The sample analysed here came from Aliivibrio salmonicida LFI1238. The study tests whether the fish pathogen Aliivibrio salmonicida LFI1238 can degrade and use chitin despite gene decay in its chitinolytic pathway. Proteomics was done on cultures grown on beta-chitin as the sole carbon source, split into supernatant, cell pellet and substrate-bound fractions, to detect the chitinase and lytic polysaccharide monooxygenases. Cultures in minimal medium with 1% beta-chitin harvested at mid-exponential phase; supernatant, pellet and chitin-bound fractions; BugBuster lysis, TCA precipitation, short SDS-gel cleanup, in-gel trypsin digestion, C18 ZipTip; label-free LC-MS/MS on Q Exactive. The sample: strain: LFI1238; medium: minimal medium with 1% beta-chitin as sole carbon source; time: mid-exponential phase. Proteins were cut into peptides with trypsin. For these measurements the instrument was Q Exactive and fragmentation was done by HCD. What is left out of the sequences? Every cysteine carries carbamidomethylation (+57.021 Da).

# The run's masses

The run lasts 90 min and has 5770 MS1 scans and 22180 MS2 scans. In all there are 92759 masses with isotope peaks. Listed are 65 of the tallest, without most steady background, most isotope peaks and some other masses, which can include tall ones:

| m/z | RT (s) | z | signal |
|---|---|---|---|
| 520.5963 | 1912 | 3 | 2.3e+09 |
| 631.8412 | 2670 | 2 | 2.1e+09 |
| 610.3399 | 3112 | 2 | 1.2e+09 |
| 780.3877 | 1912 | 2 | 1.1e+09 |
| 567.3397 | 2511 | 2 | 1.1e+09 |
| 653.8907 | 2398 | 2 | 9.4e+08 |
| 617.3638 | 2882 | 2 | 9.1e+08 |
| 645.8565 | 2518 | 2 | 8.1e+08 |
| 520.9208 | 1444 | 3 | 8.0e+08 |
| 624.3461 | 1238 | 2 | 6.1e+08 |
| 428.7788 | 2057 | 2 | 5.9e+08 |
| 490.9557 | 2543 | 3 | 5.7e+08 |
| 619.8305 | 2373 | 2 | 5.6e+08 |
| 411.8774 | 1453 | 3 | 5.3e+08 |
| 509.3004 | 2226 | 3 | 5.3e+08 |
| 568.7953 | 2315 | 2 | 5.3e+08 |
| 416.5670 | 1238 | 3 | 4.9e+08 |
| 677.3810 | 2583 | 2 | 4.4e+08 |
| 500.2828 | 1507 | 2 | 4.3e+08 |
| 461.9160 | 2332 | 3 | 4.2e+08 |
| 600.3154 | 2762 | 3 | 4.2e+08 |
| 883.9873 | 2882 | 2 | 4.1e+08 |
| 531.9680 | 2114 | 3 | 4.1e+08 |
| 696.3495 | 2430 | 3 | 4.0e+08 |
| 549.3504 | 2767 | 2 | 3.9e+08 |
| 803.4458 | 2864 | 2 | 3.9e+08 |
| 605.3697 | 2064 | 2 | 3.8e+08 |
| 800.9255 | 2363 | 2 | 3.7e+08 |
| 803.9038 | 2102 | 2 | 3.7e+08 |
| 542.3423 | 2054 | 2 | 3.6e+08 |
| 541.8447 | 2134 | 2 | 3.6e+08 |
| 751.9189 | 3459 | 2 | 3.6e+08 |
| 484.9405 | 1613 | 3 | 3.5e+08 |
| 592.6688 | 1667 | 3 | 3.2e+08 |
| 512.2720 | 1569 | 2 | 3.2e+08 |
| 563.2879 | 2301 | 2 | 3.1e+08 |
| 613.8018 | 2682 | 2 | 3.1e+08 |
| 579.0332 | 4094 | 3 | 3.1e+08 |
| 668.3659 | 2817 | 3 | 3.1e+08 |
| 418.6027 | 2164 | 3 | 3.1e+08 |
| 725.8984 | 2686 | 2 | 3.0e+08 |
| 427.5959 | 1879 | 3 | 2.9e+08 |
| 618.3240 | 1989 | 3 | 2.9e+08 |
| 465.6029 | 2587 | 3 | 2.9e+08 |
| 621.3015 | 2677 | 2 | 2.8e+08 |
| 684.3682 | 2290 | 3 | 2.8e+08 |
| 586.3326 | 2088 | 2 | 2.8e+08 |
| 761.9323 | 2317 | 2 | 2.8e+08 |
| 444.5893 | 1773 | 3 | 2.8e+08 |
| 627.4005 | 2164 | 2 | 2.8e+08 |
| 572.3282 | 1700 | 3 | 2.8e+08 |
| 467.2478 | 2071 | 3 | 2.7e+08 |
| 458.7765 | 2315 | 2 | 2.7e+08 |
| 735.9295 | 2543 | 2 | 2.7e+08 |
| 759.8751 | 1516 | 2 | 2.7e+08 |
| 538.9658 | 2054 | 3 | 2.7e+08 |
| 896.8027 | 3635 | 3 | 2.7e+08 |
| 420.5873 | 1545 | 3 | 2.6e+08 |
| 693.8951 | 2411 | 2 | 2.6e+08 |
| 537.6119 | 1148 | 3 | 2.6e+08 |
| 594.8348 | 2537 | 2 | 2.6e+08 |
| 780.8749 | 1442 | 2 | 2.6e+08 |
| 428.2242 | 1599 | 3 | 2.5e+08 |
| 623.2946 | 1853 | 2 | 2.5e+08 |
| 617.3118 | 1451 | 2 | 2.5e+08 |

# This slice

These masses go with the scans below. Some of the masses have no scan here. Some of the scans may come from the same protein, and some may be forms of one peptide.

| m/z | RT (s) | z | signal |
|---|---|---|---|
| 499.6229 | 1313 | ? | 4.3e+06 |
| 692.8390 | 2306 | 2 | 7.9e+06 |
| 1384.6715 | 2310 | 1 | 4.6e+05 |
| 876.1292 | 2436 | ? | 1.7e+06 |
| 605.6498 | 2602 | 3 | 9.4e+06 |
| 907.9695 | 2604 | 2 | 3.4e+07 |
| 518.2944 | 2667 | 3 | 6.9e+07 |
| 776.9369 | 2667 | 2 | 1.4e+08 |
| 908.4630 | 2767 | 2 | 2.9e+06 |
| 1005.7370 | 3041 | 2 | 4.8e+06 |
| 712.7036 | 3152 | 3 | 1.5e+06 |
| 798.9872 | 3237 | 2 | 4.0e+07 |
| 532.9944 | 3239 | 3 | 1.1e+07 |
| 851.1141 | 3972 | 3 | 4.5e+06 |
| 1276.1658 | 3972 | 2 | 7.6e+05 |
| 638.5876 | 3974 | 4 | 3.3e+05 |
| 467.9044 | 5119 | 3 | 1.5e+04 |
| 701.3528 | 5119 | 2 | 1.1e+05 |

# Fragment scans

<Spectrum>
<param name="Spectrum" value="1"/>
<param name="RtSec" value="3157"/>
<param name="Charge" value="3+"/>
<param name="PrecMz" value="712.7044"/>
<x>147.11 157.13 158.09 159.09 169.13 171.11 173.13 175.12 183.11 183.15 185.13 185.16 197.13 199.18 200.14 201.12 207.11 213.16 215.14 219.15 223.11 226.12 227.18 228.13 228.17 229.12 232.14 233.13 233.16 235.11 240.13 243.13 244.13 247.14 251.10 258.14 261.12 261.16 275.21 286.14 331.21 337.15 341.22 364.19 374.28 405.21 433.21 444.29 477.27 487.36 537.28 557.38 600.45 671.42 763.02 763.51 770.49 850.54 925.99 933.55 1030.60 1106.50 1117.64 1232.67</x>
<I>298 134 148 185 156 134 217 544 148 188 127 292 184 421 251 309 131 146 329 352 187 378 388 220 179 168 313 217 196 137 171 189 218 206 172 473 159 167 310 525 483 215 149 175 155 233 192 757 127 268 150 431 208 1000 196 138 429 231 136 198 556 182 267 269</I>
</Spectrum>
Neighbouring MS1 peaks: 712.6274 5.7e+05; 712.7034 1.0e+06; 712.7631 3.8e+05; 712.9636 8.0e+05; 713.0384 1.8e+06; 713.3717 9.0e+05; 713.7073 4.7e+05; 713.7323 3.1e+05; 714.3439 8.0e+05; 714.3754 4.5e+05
Likeliest peptide: DGIFVEDKDSPYVNLIVGR, 99%
From: Lipoprotein (metQ, B6EHZ4)
Marked peaks: y1+ = 175.12, y2+ = 232.14, y3+ = 331.21, y4+ = 444.29, y5+ = 557.38, y6+ = 671.42, y7+ = 770.49, y8+ = 933.55, y9+ = 1030.60, y10+ = 1117.64, y11+ = 1232.67, y16++ = 925.99, b3+ = 286.14, b4+ = 433.21, b10+ = 1106.50, y1-NH3+ = 158.09, a3+ = 258.14, a4+ = 405.21, GI internal = 171.11, IV-CO internal = 185.16, LI-CO internal = 199.18, NL-CO internal = 200.14, VE-CO internal = 201.12, IV internal = 213.16, FV-CO internal = 219.15, LI internal = 227.18, NL internal = 228.13, VE internal = 229.12, PY-CO internal = 233.13, IF-CO internal = 233.16, DK internal = 244.13, FV internal = 247.14, PY internal = 261.12, IF internal = 261.16, NLI internal = 341.22

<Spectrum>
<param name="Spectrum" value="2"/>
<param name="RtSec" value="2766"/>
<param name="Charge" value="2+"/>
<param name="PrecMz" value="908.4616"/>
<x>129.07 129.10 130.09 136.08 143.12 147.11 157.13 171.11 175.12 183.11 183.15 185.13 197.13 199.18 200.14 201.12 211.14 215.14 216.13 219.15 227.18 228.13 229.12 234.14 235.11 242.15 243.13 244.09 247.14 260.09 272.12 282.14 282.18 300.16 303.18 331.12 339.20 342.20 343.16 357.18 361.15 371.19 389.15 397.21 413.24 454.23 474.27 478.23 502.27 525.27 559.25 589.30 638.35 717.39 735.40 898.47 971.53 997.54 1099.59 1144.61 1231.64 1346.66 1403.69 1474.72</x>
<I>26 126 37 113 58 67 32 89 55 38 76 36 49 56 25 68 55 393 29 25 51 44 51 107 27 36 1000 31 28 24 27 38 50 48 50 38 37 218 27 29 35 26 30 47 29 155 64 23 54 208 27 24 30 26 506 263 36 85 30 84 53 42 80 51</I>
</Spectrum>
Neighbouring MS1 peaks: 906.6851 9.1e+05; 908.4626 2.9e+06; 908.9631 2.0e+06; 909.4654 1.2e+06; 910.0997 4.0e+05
Likeliest peptide: IEVAGN[+0.9840]SFVYPIAGYSK, 99%
From: Lipoprotein (metQ, B6EHZ4)
Marked peaks: y1+ = 147.11, y2+ = 234.14, y3+ = 397.21, y4+ = 454.23, y5+ = 525.27, y6+ = 638.35, y7+ = 735.40, y8+ = 898.47, y9+ = 997.54, y10+ = 1144.61, y11+ = 1231.64, y12+ = 1346.66, y13+ = 1403.69, y14+ = 1474.72, b2+ = 243.13, b3+ = 342.20, b4+ = 413.24, y1-H2O+ = 129.10, y1-NH3+ = 130.09, y2-H2O+ = 216.13, y7-H2O+ = 717.39, a2+ = 215.14, AG internal = 129.07, VA-CO internal = 143.12, IA-CO internal = 157.13, VA internal = 171.11, PI-CO internal = 183.15, IA internal = 185.13, EV-CO internal = 201.12, PI internal = 211.14, FV-CO internal = 219.15, VAG internal = 228.13, EV internal = 229.12, SF internal = 235.11, IAG internal = 242.15, AGN[+0.9840] internal = 244.09, FV internal = 247.14, GN[+0.9840]S internal = 260.09, EVA-H2O internal = 282.14, PIA internal = 282.18, EVA internal = 300.16, AGN[+0.9840]S internal = 331.12, PIAG internal = 339.20, VAGN[+0.9840] internal = 343.16, EVAG internal = 357.18, PIAGY internal = 502.27, PIAGYS internal = 589.30, Imm-Y = 136.08

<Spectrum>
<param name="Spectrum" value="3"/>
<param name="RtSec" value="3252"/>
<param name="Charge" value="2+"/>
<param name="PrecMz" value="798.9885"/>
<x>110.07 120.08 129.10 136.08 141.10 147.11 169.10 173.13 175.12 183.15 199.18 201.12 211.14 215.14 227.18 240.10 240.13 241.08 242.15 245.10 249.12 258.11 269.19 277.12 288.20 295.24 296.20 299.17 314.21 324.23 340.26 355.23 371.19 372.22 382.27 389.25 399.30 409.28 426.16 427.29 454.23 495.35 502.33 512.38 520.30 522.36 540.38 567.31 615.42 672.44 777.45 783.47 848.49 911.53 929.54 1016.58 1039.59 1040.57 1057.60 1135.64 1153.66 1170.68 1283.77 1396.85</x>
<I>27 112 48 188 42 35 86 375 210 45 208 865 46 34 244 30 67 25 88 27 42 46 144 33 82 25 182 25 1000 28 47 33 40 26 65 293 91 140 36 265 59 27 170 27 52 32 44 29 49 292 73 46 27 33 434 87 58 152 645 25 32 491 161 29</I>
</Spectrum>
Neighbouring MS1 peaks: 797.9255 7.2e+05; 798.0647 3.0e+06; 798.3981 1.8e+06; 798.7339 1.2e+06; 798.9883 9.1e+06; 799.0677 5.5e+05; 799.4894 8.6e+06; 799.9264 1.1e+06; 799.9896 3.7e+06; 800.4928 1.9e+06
Likeliest peptide: SLLLLQEQGLITLR, 99%
From: Lipoprotein (metQ, B6EHZ4)
Marked peaks: y1+ = 175.12, y2+ = 288.20, y3+ = 389.25, y4+ = 502.33, y5+ = 615.42, y6+ = 672.44, y8+ = 929.54, y9+ = 1057.60, y10+ = 1170.68, y11+ = 1283.77, y12+ = 1396.85, b2+ = 201.12, b3+ = 314.21, b4+ = 427.29, b5+ = 540.38, y3-NH3+ = 372.22, y7-NH3+ = 783.47, y8-H2O+ = 911.53, y9-H2O+ = 1039.59, y9-NH3+ = 1040.57, y9-H2O++ = 520.30, y10-NH3+ = 1153.66, b3-H2O+ = 296.20, b4-H2O+ = 409.28, b5-H2O+ = 522.36, a2+ = 173.13, a4+ = 399.30, a5+ = 512.38, LL-CO internal = 199.18, IT internal = 215.14, LL internal = 227.18, QE-H2O internal = 240.10, LQ internal = 242.15, QE internal = 258.11, QGL internal = 299.17, LLL internal = 340.26, LLQ internal = 355.23, LQE internal = 371.19

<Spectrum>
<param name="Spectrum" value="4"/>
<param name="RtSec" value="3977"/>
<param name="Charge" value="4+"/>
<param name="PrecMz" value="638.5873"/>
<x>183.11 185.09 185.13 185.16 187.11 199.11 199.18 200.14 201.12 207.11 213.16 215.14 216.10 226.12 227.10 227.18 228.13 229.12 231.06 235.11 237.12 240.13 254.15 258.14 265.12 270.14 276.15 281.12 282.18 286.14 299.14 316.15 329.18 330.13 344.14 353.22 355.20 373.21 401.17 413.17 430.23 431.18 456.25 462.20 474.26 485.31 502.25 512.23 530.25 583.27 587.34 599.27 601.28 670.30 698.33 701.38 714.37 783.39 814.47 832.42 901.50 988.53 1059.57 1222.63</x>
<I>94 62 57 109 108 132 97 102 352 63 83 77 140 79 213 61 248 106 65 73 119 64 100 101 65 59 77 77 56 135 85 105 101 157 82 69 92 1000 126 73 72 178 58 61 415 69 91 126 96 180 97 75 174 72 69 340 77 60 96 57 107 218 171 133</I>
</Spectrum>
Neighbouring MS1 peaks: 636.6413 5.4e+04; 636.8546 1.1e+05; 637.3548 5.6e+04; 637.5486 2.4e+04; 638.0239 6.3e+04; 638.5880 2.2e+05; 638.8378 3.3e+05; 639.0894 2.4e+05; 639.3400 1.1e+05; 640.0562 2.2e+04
Likeliest peptide: SLDDVALSVINTTYASSLNLTPEK, 99%
From: Lipoprotein (metQ, B6EHZ4)
Marked peaks: y2+ = 276.15, y3+ = 373.21, y3++ = 187.11, y4+ = 474.26, y5+ = 587.34, y6+ = 701.38, y7+ = 814.47, y8+ = 901.50, y9+ = 988.53, y10+ = 1059.57, y11+ = 1222.63, b2+ = 201.12, b3+ = 316.15, b4+ = 431.18, b5+ = 530.25, b6+ = 601.28, b7+ = 714.37, y2-H2O+ = 258.14, y3-H2O+ = 355.20, y4-H2O+ = 456.25, y4-NH3++ = 229.12, b2-H2O+ = 183.11, b4-H2O+ = 413.17, b5-H2O+ = 512.23, b6-H2O+ = 583.27, b8-H2O+ = 783.39, a5+ = 502.25, AL internal = 185.13, VI-CO internal = 185.16, TP internal = 199.11, IN-CO internal = 200.14, YA-CO internal = 207.11, VI internal = 213.16, LT internal = 215.14, NT internal = 216.10, PE internal = 227.10, IN internal = 228.13, DD internal = 231.06, YA internal = 235.11, TY-CO internal = 237.12, TY internal = 265.12, DVA internal = 286.14, INT internal = 329.18, DDV internal = 330.13, LDD internal = 344.14, DDVA internal = 401.17, INTT internal = 430.23

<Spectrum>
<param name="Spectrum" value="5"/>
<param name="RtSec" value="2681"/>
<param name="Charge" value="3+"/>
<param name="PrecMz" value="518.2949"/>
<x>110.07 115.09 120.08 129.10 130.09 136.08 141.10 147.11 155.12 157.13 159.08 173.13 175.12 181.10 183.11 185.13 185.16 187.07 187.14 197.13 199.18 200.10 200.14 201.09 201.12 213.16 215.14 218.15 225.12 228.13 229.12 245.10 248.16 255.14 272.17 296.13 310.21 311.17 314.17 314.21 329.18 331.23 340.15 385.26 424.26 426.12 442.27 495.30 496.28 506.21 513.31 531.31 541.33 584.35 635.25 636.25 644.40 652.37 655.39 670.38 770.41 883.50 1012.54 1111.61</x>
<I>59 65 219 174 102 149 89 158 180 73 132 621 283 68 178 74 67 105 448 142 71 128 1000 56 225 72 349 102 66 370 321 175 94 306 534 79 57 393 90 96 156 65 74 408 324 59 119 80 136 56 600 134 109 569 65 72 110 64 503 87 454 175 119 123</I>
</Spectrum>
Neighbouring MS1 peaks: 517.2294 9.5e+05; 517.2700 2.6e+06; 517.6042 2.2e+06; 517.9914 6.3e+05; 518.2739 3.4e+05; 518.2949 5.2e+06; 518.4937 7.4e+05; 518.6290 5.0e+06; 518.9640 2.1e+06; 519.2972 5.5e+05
Likeliest peptide: NITIVELDAAQLPR, 99%
From: Lipoprotein (metQ, B6EHZ4)
Marked peaks: y1+ = 175.12, y2+ = 272.17, y3+ = 385.26, y4+ = 513.31, y5+ = 584.35, y6+ = 655.39, y7+ = 770.41, y8+ = 883.50, y9+ = 1012.54, y10+ = 1111.61, b2+ = 228.13, b3+ = 329.18, b4+ = 442.27, b5+ = 541.33, b6+ = 670.38, y2-NH3+ = 255.14, y4-H2O+ = 495.30, y4-NH3+ = 496.28, b3-H2O+ = 311.17, b4-H2O+ = 424.26, b6-H2O+ = 652.37, a2+ = 200.14, DA-CO internal = 159.08, IV-CO internal = 185.16, DA internal = 187.07, IT-CO internal = 187.14, IT-H2O internal = 197.13, AQ internal = 200.10, VE-CO internal = 201.12, IV internal = 213.16, IT internal = 215.14, VE internal = 229.12, TIV internal = 314.21

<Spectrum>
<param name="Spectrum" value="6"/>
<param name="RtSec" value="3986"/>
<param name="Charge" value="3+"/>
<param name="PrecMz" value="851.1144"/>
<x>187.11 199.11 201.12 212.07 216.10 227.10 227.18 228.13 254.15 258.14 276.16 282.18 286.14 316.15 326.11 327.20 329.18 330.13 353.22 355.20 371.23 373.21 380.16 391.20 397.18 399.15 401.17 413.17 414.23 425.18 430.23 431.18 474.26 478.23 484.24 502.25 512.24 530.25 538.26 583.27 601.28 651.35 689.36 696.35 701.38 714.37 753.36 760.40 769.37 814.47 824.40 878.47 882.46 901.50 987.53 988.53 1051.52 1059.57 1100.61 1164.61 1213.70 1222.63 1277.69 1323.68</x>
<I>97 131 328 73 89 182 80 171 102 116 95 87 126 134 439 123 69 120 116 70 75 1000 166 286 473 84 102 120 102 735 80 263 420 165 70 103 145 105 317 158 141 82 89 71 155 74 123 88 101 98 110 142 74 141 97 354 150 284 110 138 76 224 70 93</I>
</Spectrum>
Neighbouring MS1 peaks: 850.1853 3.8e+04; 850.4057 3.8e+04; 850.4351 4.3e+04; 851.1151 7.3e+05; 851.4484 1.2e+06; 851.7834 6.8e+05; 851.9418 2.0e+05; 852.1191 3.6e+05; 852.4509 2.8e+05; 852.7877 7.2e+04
The same neutral mass as scan 4, at another charge and at about the same time. The peaks in common include that scan's y3++, y4+, y6+, y7+, y8+, y9+, y10+ and y11+.
Likeliest peptide: SLDDVALSVINTTYASSLNLTPEK, 90%
From: Lipoprotein (metQ, B6EHZ4)
Marked peaks: y2+ = 276.16, y3+ = 373.21, y3++ = 187.11, y4+ = 474.26, y6+ = 701.38, y7+ = 814.47, y8+ = 901.50, y9+ = 988.53, y10+ = 1059.57, y11+ = 1222.63, y12+ = 1323.68, b2+ = 201.12, b3+ = 316.15, b4+ = 431.18, b5+ = 530.25, b6+ = 601.28, b7+ = 714.37, y2-H2O+ = 258.14, y3-H2O+ = 355.20, b4-H2O+ = 413.17, b5-H2O+ = 512.24, b6-H2O+ = 583.27, b7-H2O+ = 696.35, b9-H2O+ = 882.46, a5+ = 502.25, TP internal = 199.11, NT internal = 216.10, PE internal = 227.10, IN internal = 228.13, DVA internal = 286.14, VIN internal = 327.20, INT internal = 329.18, DDV internal = 330.13, VALS internal = 371.23, DDVA internal = 401.17, SVIN internal = 414.23, INTT internal = 430.23

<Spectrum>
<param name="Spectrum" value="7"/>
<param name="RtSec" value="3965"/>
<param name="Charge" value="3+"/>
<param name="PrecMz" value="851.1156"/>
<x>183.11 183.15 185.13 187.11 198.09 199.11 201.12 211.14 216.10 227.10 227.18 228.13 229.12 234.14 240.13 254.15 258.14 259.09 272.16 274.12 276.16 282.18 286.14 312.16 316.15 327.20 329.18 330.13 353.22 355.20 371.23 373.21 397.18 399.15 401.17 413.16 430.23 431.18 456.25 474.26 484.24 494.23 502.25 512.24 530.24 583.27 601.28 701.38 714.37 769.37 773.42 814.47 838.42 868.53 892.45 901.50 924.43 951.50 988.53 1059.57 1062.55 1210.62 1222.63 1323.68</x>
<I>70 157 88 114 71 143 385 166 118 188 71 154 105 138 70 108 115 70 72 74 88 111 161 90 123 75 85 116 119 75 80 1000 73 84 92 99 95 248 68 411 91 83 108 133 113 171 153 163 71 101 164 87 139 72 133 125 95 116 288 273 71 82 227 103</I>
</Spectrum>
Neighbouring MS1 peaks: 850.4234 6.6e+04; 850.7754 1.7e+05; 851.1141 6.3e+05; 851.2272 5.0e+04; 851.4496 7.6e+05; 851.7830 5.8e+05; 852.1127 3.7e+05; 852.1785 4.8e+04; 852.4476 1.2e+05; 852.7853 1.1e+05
The same precursor as scan 6 and at about the same time. The peaks in common include that scan's y4+, y6+, y7+, y8+, y9+, y10+, y11+ and y12+.
Likeliest peptide: SLDDVALSVINTTYASSLNLTPEK, 90%
From: Lipoprotein (metQ, B6EHZ4)
Marked peaks: y2+ = 276.16, y3+ = 373.21, y3++ = 187.11, y4+ = 474.26, y6+ = 701.38, y7+ = 814.47, y8+ = 901.50, y9+ = 988.53, y10+ = 1059.57, y11+ = 1222.63, y12+ = 1323.68, b2+ = 201.12, b3+ = 316.15, b4+ = 431.18, b5+ = 530.24, b6+ = 601.28, b7+ = 714.37, y2-H2O+ = 258.14, y3-H2O+ = 355.20, y4-H2O+ = 456.25, y4-NH3++ = 229.12, b2-H2O+ = 183.11, b4-H2O+ = 413.16, b5-H2O+ = 512.24, b6-H2O+ = 583.27, a5+ = 502.25, AL internal = 185.13, NT-H2O internal = 198.09, TP internal = 199.11, NT internal = 216.10, PE internal = 227.10, IN internal = 228.13, ALS-H2O internal = 254.15, ALS internal = 272.16, DVA internal = 286.14, VIN internal = 327.20, INT internal = 329.18, DDV internal = 330.13, VALS internal = 371.23, DDVA internal = 401.17, INTT internal = 430.23

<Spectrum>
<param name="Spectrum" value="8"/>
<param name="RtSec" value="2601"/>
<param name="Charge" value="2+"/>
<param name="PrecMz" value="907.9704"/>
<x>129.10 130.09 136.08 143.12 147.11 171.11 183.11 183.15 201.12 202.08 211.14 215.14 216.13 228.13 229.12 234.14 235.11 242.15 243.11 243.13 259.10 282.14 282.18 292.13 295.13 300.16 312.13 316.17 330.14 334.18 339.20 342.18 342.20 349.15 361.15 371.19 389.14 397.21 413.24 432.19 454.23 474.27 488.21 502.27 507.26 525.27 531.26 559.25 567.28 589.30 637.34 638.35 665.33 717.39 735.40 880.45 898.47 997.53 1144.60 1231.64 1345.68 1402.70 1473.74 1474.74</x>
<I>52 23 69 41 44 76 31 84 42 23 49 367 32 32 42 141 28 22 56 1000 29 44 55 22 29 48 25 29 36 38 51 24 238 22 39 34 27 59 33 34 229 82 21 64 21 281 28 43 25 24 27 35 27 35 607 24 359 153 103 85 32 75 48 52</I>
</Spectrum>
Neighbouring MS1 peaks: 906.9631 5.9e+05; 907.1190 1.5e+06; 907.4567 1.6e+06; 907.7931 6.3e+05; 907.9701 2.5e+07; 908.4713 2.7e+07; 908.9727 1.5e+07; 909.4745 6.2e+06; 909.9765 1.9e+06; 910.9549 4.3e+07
Relative to scan 2, this peptide measures about 0.98 Da lighter. The peaks in common include scan 2's y4+, y5+, y6+, y7+, y8+, y9+, y10+ and y11+. Shifted by that mass: scan 2's y12+ to 1345.68, y13+ to 1402.70, y14+ to 1473.74.
Likeliest peptide: IEVAGNSFVYPIAGYSK, 99%
From: Lipoprotein (metQ, B6EHZ4)
Marked peaks: y1+ = 147.11, y2+ = 234.14, y3+ = 397.21, y4+ = 454.23, y5+ = 525.27, y6+ = 638.35, y7+ = 735.40, y8+ = 898.47, y9+ = 997.53, y10+ = 1144.60, y11+ = 1231.64, y12+ = 1345.68, y13+ = 1402.70, y14+ = 1473.74, b2+ = 243.13, b3+ = 342.20, b4+ = 413.24, y1-H2O+ = 129.10, y1-NH3+ = 130.09, y2-H2O+ = 216.13, y5-H2O+ = 507.26, y7-H2O+ = 717.39, y8-H2O+ = 880.45, b6-NH3+ = 567.28, a2+ = 215.14, VA-CO internal = 143.12, VA internal = 171.11, PI-CO internal = 183.15, EV-CO internal = 201.12, NS internal = 202.08, PI internal = 211.14, VAG internal = 228.13, EV internal = 229.12, SF internal = 235.11, IAG internal = 242.15, AGN internal = 243.11, GNS internal = 259.10, EVA-H2O internal = 282.14, PIA internal = 282.18, AGY internal = 292.13, EVA internal = 300.16, SFV-H2O internal = 316.17, AGNS internal = 330.14, SFV internal = 334.18, PIAG internal = 339.20, VAGN internal = 342.18, NSF internal = 349.15, PIAGY internal = 502.27, PIAGYS internal = 589.30, Imm-Y = 136.08, y14+ M+1 = 1474.74

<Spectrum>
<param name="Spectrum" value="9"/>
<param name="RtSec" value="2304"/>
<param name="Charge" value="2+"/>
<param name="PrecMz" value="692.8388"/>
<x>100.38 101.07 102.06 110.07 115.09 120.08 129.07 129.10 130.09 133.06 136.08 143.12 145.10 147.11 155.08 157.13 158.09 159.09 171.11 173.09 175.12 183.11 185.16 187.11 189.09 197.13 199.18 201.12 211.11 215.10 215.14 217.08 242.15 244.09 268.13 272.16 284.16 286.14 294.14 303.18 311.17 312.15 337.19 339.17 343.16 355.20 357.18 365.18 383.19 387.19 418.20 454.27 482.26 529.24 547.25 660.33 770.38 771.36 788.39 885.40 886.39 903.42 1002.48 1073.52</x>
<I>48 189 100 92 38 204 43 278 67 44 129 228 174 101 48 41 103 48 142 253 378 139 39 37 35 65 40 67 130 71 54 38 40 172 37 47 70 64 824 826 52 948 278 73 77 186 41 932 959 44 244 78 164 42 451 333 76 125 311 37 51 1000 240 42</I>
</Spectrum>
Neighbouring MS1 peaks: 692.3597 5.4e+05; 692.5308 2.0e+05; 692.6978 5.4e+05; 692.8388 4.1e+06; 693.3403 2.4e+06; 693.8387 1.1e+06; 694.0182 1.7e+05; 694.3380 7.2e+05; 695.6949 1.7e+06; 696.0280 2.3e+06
Likeliest peptide: [-17.0265]-QVTAVDQIEDGAR, 99%
From: Lipoprotein (metQ, B6EHZ4)
Marked peaks: y1+ = 175.12, y3+ = 303.18, y4+ = 418.20, y5+ = 547.25, y6+ = 660.33, y7+ = 788.39, y8+ = 903.42, y9+ = 1002.48, y10+ = 1073.52, b2+ = 211.11, b3+ = 312.15, b4+ = 383.19, b5+ = 482.26, y1-NH3+ = 158.09, y5-H2O+ = 529.24, y7-H2O+ = 770.38, y7-NH3+ = 771.36, y8-H2O+ = 885.40, y8-NH3+ = 886.39, b3-H2O+ = 294.14, b4-H2O+ = 365.18, a2+ = 183.11, a3+ = 284.16, a4+ = 355.20, a5+ = 454.27, GA internal = 129.07, AV-CO internal = 143.12, TA-CO internal = 145.10, TA-H2O internal = 155.08, AV internal = 171.11, TA internal = 173.09, VD-CO internal = 187.11, VT internal = 201.12, VD internal = 215.10, QI internal = 242.15, DQ internal = 244.09, VTA internal = 272.16, AVD internal = 286.14, VDQ internal = 343.16, DQI internal = 357.18, TAVD internal = 387.19, Imm-Q = 101.07, Imm-E = 102.06

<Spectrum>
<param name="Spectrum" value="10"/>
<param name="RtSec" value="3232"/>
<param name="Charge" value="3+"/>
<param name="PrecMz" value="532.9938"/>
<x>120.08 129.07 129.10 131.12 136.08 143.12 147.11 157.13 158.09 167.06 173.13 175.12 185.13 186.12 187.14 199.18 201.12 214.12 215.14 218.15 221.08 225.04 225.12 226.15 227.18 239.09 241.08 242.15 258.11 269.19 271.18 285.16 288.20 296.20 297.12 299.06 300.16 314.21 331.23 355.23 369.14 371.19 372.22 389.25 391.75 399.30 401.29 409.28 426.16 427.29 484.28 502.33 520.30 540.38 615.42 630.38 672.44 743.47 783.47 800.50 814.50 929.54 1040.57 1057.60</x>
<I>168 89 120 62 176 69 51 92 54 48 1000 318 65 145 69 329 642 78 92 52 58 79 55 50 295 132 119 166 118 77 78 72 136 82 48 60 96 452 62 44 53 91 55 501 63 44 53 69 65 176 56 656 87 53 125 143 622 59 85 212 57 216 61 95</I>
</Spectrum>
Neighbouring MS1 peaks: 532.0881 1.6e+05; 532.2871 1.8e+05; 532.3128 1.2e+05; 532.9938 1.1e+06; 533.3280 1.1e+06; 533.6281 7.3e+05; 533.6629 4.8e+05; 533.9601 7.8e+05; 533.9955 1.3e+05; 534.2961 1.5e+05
Same neutral mass as scan 3, at another charge and at about the same time. The peaks in common include scan 3's y1+, y2+, y3+, y4+, y5+, y6+, y8+ and y9+.
Likeliest peptide: SLLLLQEQGLITLR, 99%
From: Lipoprotein (metQ, B6EHZ4)
Marked peaks: y1+ = 175.12, y2+ = 288.20, y3+ = 389.25, y4+ = 502.33, y5+ = 615.42, y6+ = 672.44, y7+ = 800.50, y8+ = 929.54, y9+ = 1057.60, b2+ = 201.12, b3+ = 314.21, b4+ = 427.29, b5+ = 540.38, y1-NH3+ = 158.09, y2-NH3+ = 271.18, y3-NH3+ = 372.22, y3-H2O++ = 186.12, y7-NH3+ = 783.47, y7-H2O++ = 391.75, y9-NH3+ = 1040.57, y9-H2O++ = 520.30, b3-H2O+ = 296.20, b4-H2O+ = 409.28, a2+ = 173.13, a4+ = 399.30, IT-CO internal = 187.14, LL-CO internal = 199.18, IT internal = 215.14, LL internal = 227.18, LQ internal = 242.15, QE internal = 258.11, LLQ internal = 355.23, LQE internal = 371.19, LLQE internal = 484.28

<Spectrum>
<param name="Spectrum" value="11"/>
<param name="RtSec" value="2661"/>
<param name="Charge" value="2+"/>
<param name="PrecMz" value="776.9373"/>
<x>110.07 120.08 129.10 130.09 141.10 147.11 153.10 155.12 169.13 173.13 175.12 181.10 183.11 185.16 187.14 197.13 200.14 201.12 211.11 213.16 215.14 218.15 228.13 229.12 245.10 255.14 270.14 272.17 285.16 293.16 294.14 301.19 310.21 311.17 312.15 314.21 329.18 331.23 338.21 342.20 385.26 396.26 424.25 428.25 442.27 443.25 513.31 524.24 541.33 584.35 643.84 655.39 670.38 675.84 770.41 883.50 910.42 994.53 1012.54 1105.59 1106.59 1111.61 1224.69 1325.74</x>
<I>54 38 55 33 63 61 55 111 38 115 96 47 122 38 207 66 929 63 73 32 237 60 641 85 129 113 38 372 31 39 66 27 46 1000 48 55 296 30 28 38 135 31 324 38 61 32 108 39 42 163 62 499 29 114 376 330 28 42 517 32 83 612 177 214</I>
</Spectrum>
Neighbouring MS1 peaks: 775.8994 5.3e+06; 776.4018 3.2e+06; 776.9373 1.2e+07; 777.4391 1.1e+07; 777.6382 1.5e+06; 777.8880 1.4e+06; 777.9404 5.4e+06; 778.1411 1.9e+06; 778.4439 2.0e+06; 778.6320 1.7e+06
The same neutral mass as scan 5, in a different charge state and at about the same time. Shared peaks include that scan's y3+, y4+, y5+, y6+, y7+, y8+, y9+ and y10+.
Likeliest peptide: NITIVELDAAQLPR, 99%
From: Lipoprotein (metQ, B6EHZ4)
Marked peaks: y1+ = 175.12, y2+ = 272.17, y3+ = 385.26, y4+ = 513.31, y5+ = 584.35, y6+ = 655.39, y7+ = 770.41, y8+ = 883.50, y9+ = 1012.54, y10+ = 1111.61, y11+ = 1224.69, y12+ = 1325.74, b2+ = 228.13, b3+ = 329.18, b4+ = 442.27, b5+ = 541.33, b6+ = 670.38, y2-NH3+ = 255.14, y9-H2O+ = 994.53, b2-NH3+ = 211.11, b3-H2O+ = 311.17, b3-NH3+ = 312.15, b4-H2O+ = 424.25, a2+ = 200.14, a3+ = 301.19, IV-CO internal = 185.16, IT-CO internal = 187.14, IT-H2O internal = 197.13, VE-CO internal = 201.12, IV internal = 213.16, IT internal = 215.14, VE internal = 229.12, TIV internal = 314.21, IVE internal = 342.20, TIVE internal = 443.25

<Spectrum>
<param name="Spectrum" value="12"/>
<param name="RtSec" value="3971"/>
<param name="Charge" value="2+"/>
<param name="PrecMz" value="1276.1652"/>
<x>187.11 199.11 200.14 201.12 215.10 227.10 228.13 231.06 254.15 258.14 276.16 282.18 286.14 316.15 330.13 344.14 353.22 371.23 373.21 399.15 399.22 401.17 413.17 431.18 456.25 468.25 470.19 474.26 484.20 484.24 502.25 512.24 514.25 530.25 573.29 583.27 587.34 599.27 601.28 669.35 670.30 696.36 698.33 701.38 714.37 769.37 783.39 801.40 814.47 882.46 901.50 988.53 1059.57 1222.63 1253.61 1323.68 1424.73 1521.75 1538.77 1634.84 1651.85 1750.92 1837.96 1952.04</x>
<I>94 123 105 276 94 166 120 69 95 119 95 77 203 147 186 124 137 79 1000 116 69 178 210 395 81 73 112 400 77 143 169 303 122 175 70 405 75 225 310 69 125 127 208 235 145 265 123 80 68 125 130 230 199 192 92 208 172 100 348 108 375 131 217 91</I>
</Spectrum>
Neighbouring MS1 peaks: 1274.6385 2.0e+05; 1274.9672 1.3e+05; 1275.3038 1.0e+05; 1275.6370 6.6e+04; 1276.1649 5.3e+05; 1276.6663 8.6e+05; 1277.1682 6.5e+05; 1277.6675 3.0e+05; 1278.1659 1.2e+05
The same neutral mass as scan 4, in a different charge state and at about the same time. Shared peaks include that scan's y4+, y5+, y6+, y7+, y8+, y9+, y10+ and y11+.
Likeliest peptide: SLDDVALSVINTTYASSLNLTPEK, 99%
From: Lipoprotein (metQ, B6EHZ4)
Marked peaks: y2+ = 276.16, y3+ = 373.21, y4+ = 474.26, y5+ = 587.34, y6+ = 701.38, y7+ = 814.47, y8+ = 901.50, y9+ = 988.53, y10+ = 1059.57, y11+ = 1222.63, y12+ = 1323.68, y13+ = 1424.73, y14+ = 1538.77, y15+ = 1651.85, y16+ = 1750.92, y17+ = 1837.96, b2+ = 201.12, b3+ = 316.15, b4+ = 431.18, b5+ = 530.25, b6+ = 601.28, b7+ = 714.37, b8+ = 801.40, y2-H2O+ = 258.14, y4-H2O+ = 456.25, y14-NH3+ = 1521.75, y15-NH3+ = 1634.84, b4-H2O+ = 413.17, b5-H2O+ = 512.24, b6-H2O+ = 583.27, b7-H2O+ = 696.36, b8-H2O+ = 783.39, b9-H2O+ = 882.46, a5+ = 502.25, a6+ = 573.29, SV internal = 187.11, TP internal = 199.11, IN-CO internal = 200.14, DV internal = 215.10, PE internal = 227.10, IN internal = 228.13, DD internal = 231.06, DVA internal = 286.14, DDV internal = 330.13, LDD internal = 344.14, VALS internal = 371.23, DVAL internal = 399.22, DDVA internal = 401.17

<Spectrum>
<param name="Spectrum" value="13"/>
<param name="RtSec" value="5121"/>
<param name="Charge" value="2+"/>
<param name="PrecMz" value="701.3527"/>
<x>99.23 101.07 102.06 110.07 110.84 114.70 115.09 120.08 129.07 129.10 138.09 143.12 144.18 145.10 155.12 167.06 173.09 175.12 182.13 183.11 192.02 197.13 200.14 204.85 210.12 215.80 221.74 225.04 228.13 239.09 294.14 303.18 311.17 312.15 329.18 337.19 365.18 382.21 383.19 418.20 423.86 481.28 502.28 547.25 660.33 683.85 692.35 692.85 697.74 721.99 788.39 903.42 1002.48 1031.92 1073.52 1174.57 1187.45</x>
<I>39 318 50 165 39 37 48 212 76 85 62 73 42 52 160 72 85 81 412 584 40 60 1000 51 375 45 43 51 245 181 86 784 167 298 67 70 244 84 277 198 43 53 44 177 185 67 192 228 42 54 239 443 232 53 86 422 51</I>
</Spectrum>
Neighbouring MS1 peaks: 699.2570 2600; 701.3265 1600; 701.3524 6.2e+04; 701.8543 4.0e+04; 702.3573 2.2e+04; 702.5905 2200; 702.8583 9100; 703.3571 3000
Relative to scan 9, the neutral mass is about 17.03 Da heavier. The peaks in common include scan 9's y3+, y4+, y5+, y6+, y7+, y8+, y9+ and y10+. Shifted by that mass: scan 9's b2+ to 228.13, b3+ to 329.18.
Likeliest peptide: QVTAVDQIEDGAR, 99%
From: Lipoprotein (metQ, B6EHZ4)
Marked peaks: y1+ = 175.12, y3+ = 303.18, y4+ = 418.20, y5+ = 547.25, y6+ = 660.33, y7+ = 788.39, y8+ = 903.42, y9+ = 1002.48, y10+ = 1073.52, y11+ = 1174.57, b2+ = 228.13, b3+ = 329.18, b2-H2O+ = 210.12, b3-H2O+ = 311.17, b3-NH3+ = 312.15, b4-H2O+ = 382.21, b4-NH3+ = 383.19, b5-H2O+ = 481.28, a1+ = 101.07, a2+ = 200.14, prec-H2O++ = 692.35, GA internal = 129.07, TA-CO internal = 145.10, TA internal = 173.09, Imm-E = 102.06, prec-H2O++ M+1 = 692.85

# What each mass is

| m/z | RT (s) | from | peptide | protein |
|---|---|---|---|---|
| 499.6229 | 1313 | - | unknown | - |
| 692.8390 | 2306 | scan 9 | [-17.0265]-QVTAVDQIEDGAR | metQ |
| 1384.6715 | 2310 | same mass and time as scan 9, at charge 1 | [-17.0265]-QVTAVDQIEDGAR | metQ |
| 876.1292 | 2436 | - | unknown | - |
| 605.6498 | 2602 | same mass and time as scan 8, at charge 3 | IEVAGNSFVYPIAGYSK | metQ |
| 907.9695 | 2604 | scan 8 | IEVAGNSFVYPIAGYSK | metQ |
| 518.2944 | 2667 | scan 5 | NITIVELDAAQLPR | metQ |
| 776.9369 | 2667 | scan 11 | NITIVELDAAQLPR | metQ |
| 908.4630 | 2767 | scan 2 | IEVAGN[+0.9840]SFVYPIAGYSK | metQ |
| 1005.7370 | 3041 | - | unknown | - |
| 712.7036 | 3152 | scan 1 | DGIFVEDKDSPYVNLIVGR | metQ |
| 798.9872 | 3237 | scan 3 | SLLLLQEQGLITLR | metQ |
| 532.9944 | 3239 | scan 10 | SLLLLQEQGLITLR | metQ |
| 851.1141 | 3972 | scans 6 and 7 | SLDDVALSVINTTYASSLNLTPEK | metQ |
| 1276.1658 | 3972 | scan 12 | SLDDVALSVINTTYASSLNLTPEK | metQ |
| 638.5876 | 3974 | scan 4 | SLDDVALSVINTTYASSLNLTPEK | metQ |
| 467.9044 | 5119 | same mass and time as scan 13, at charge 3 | QVTAVDQIEDGAR | metQ |
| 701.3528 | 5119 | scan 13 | QVTAVDQIEDGAR | metQ |

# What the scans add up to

- Scans 1, 2, 3, 4, 5, 6, 7, 8, 9, 10, 11, 12 and 13: 6 peptides of Lipoprotein (metQ, B6EHZ4). These scans cover residues 103-132, 145-158 and 176-232 of its 269 residues.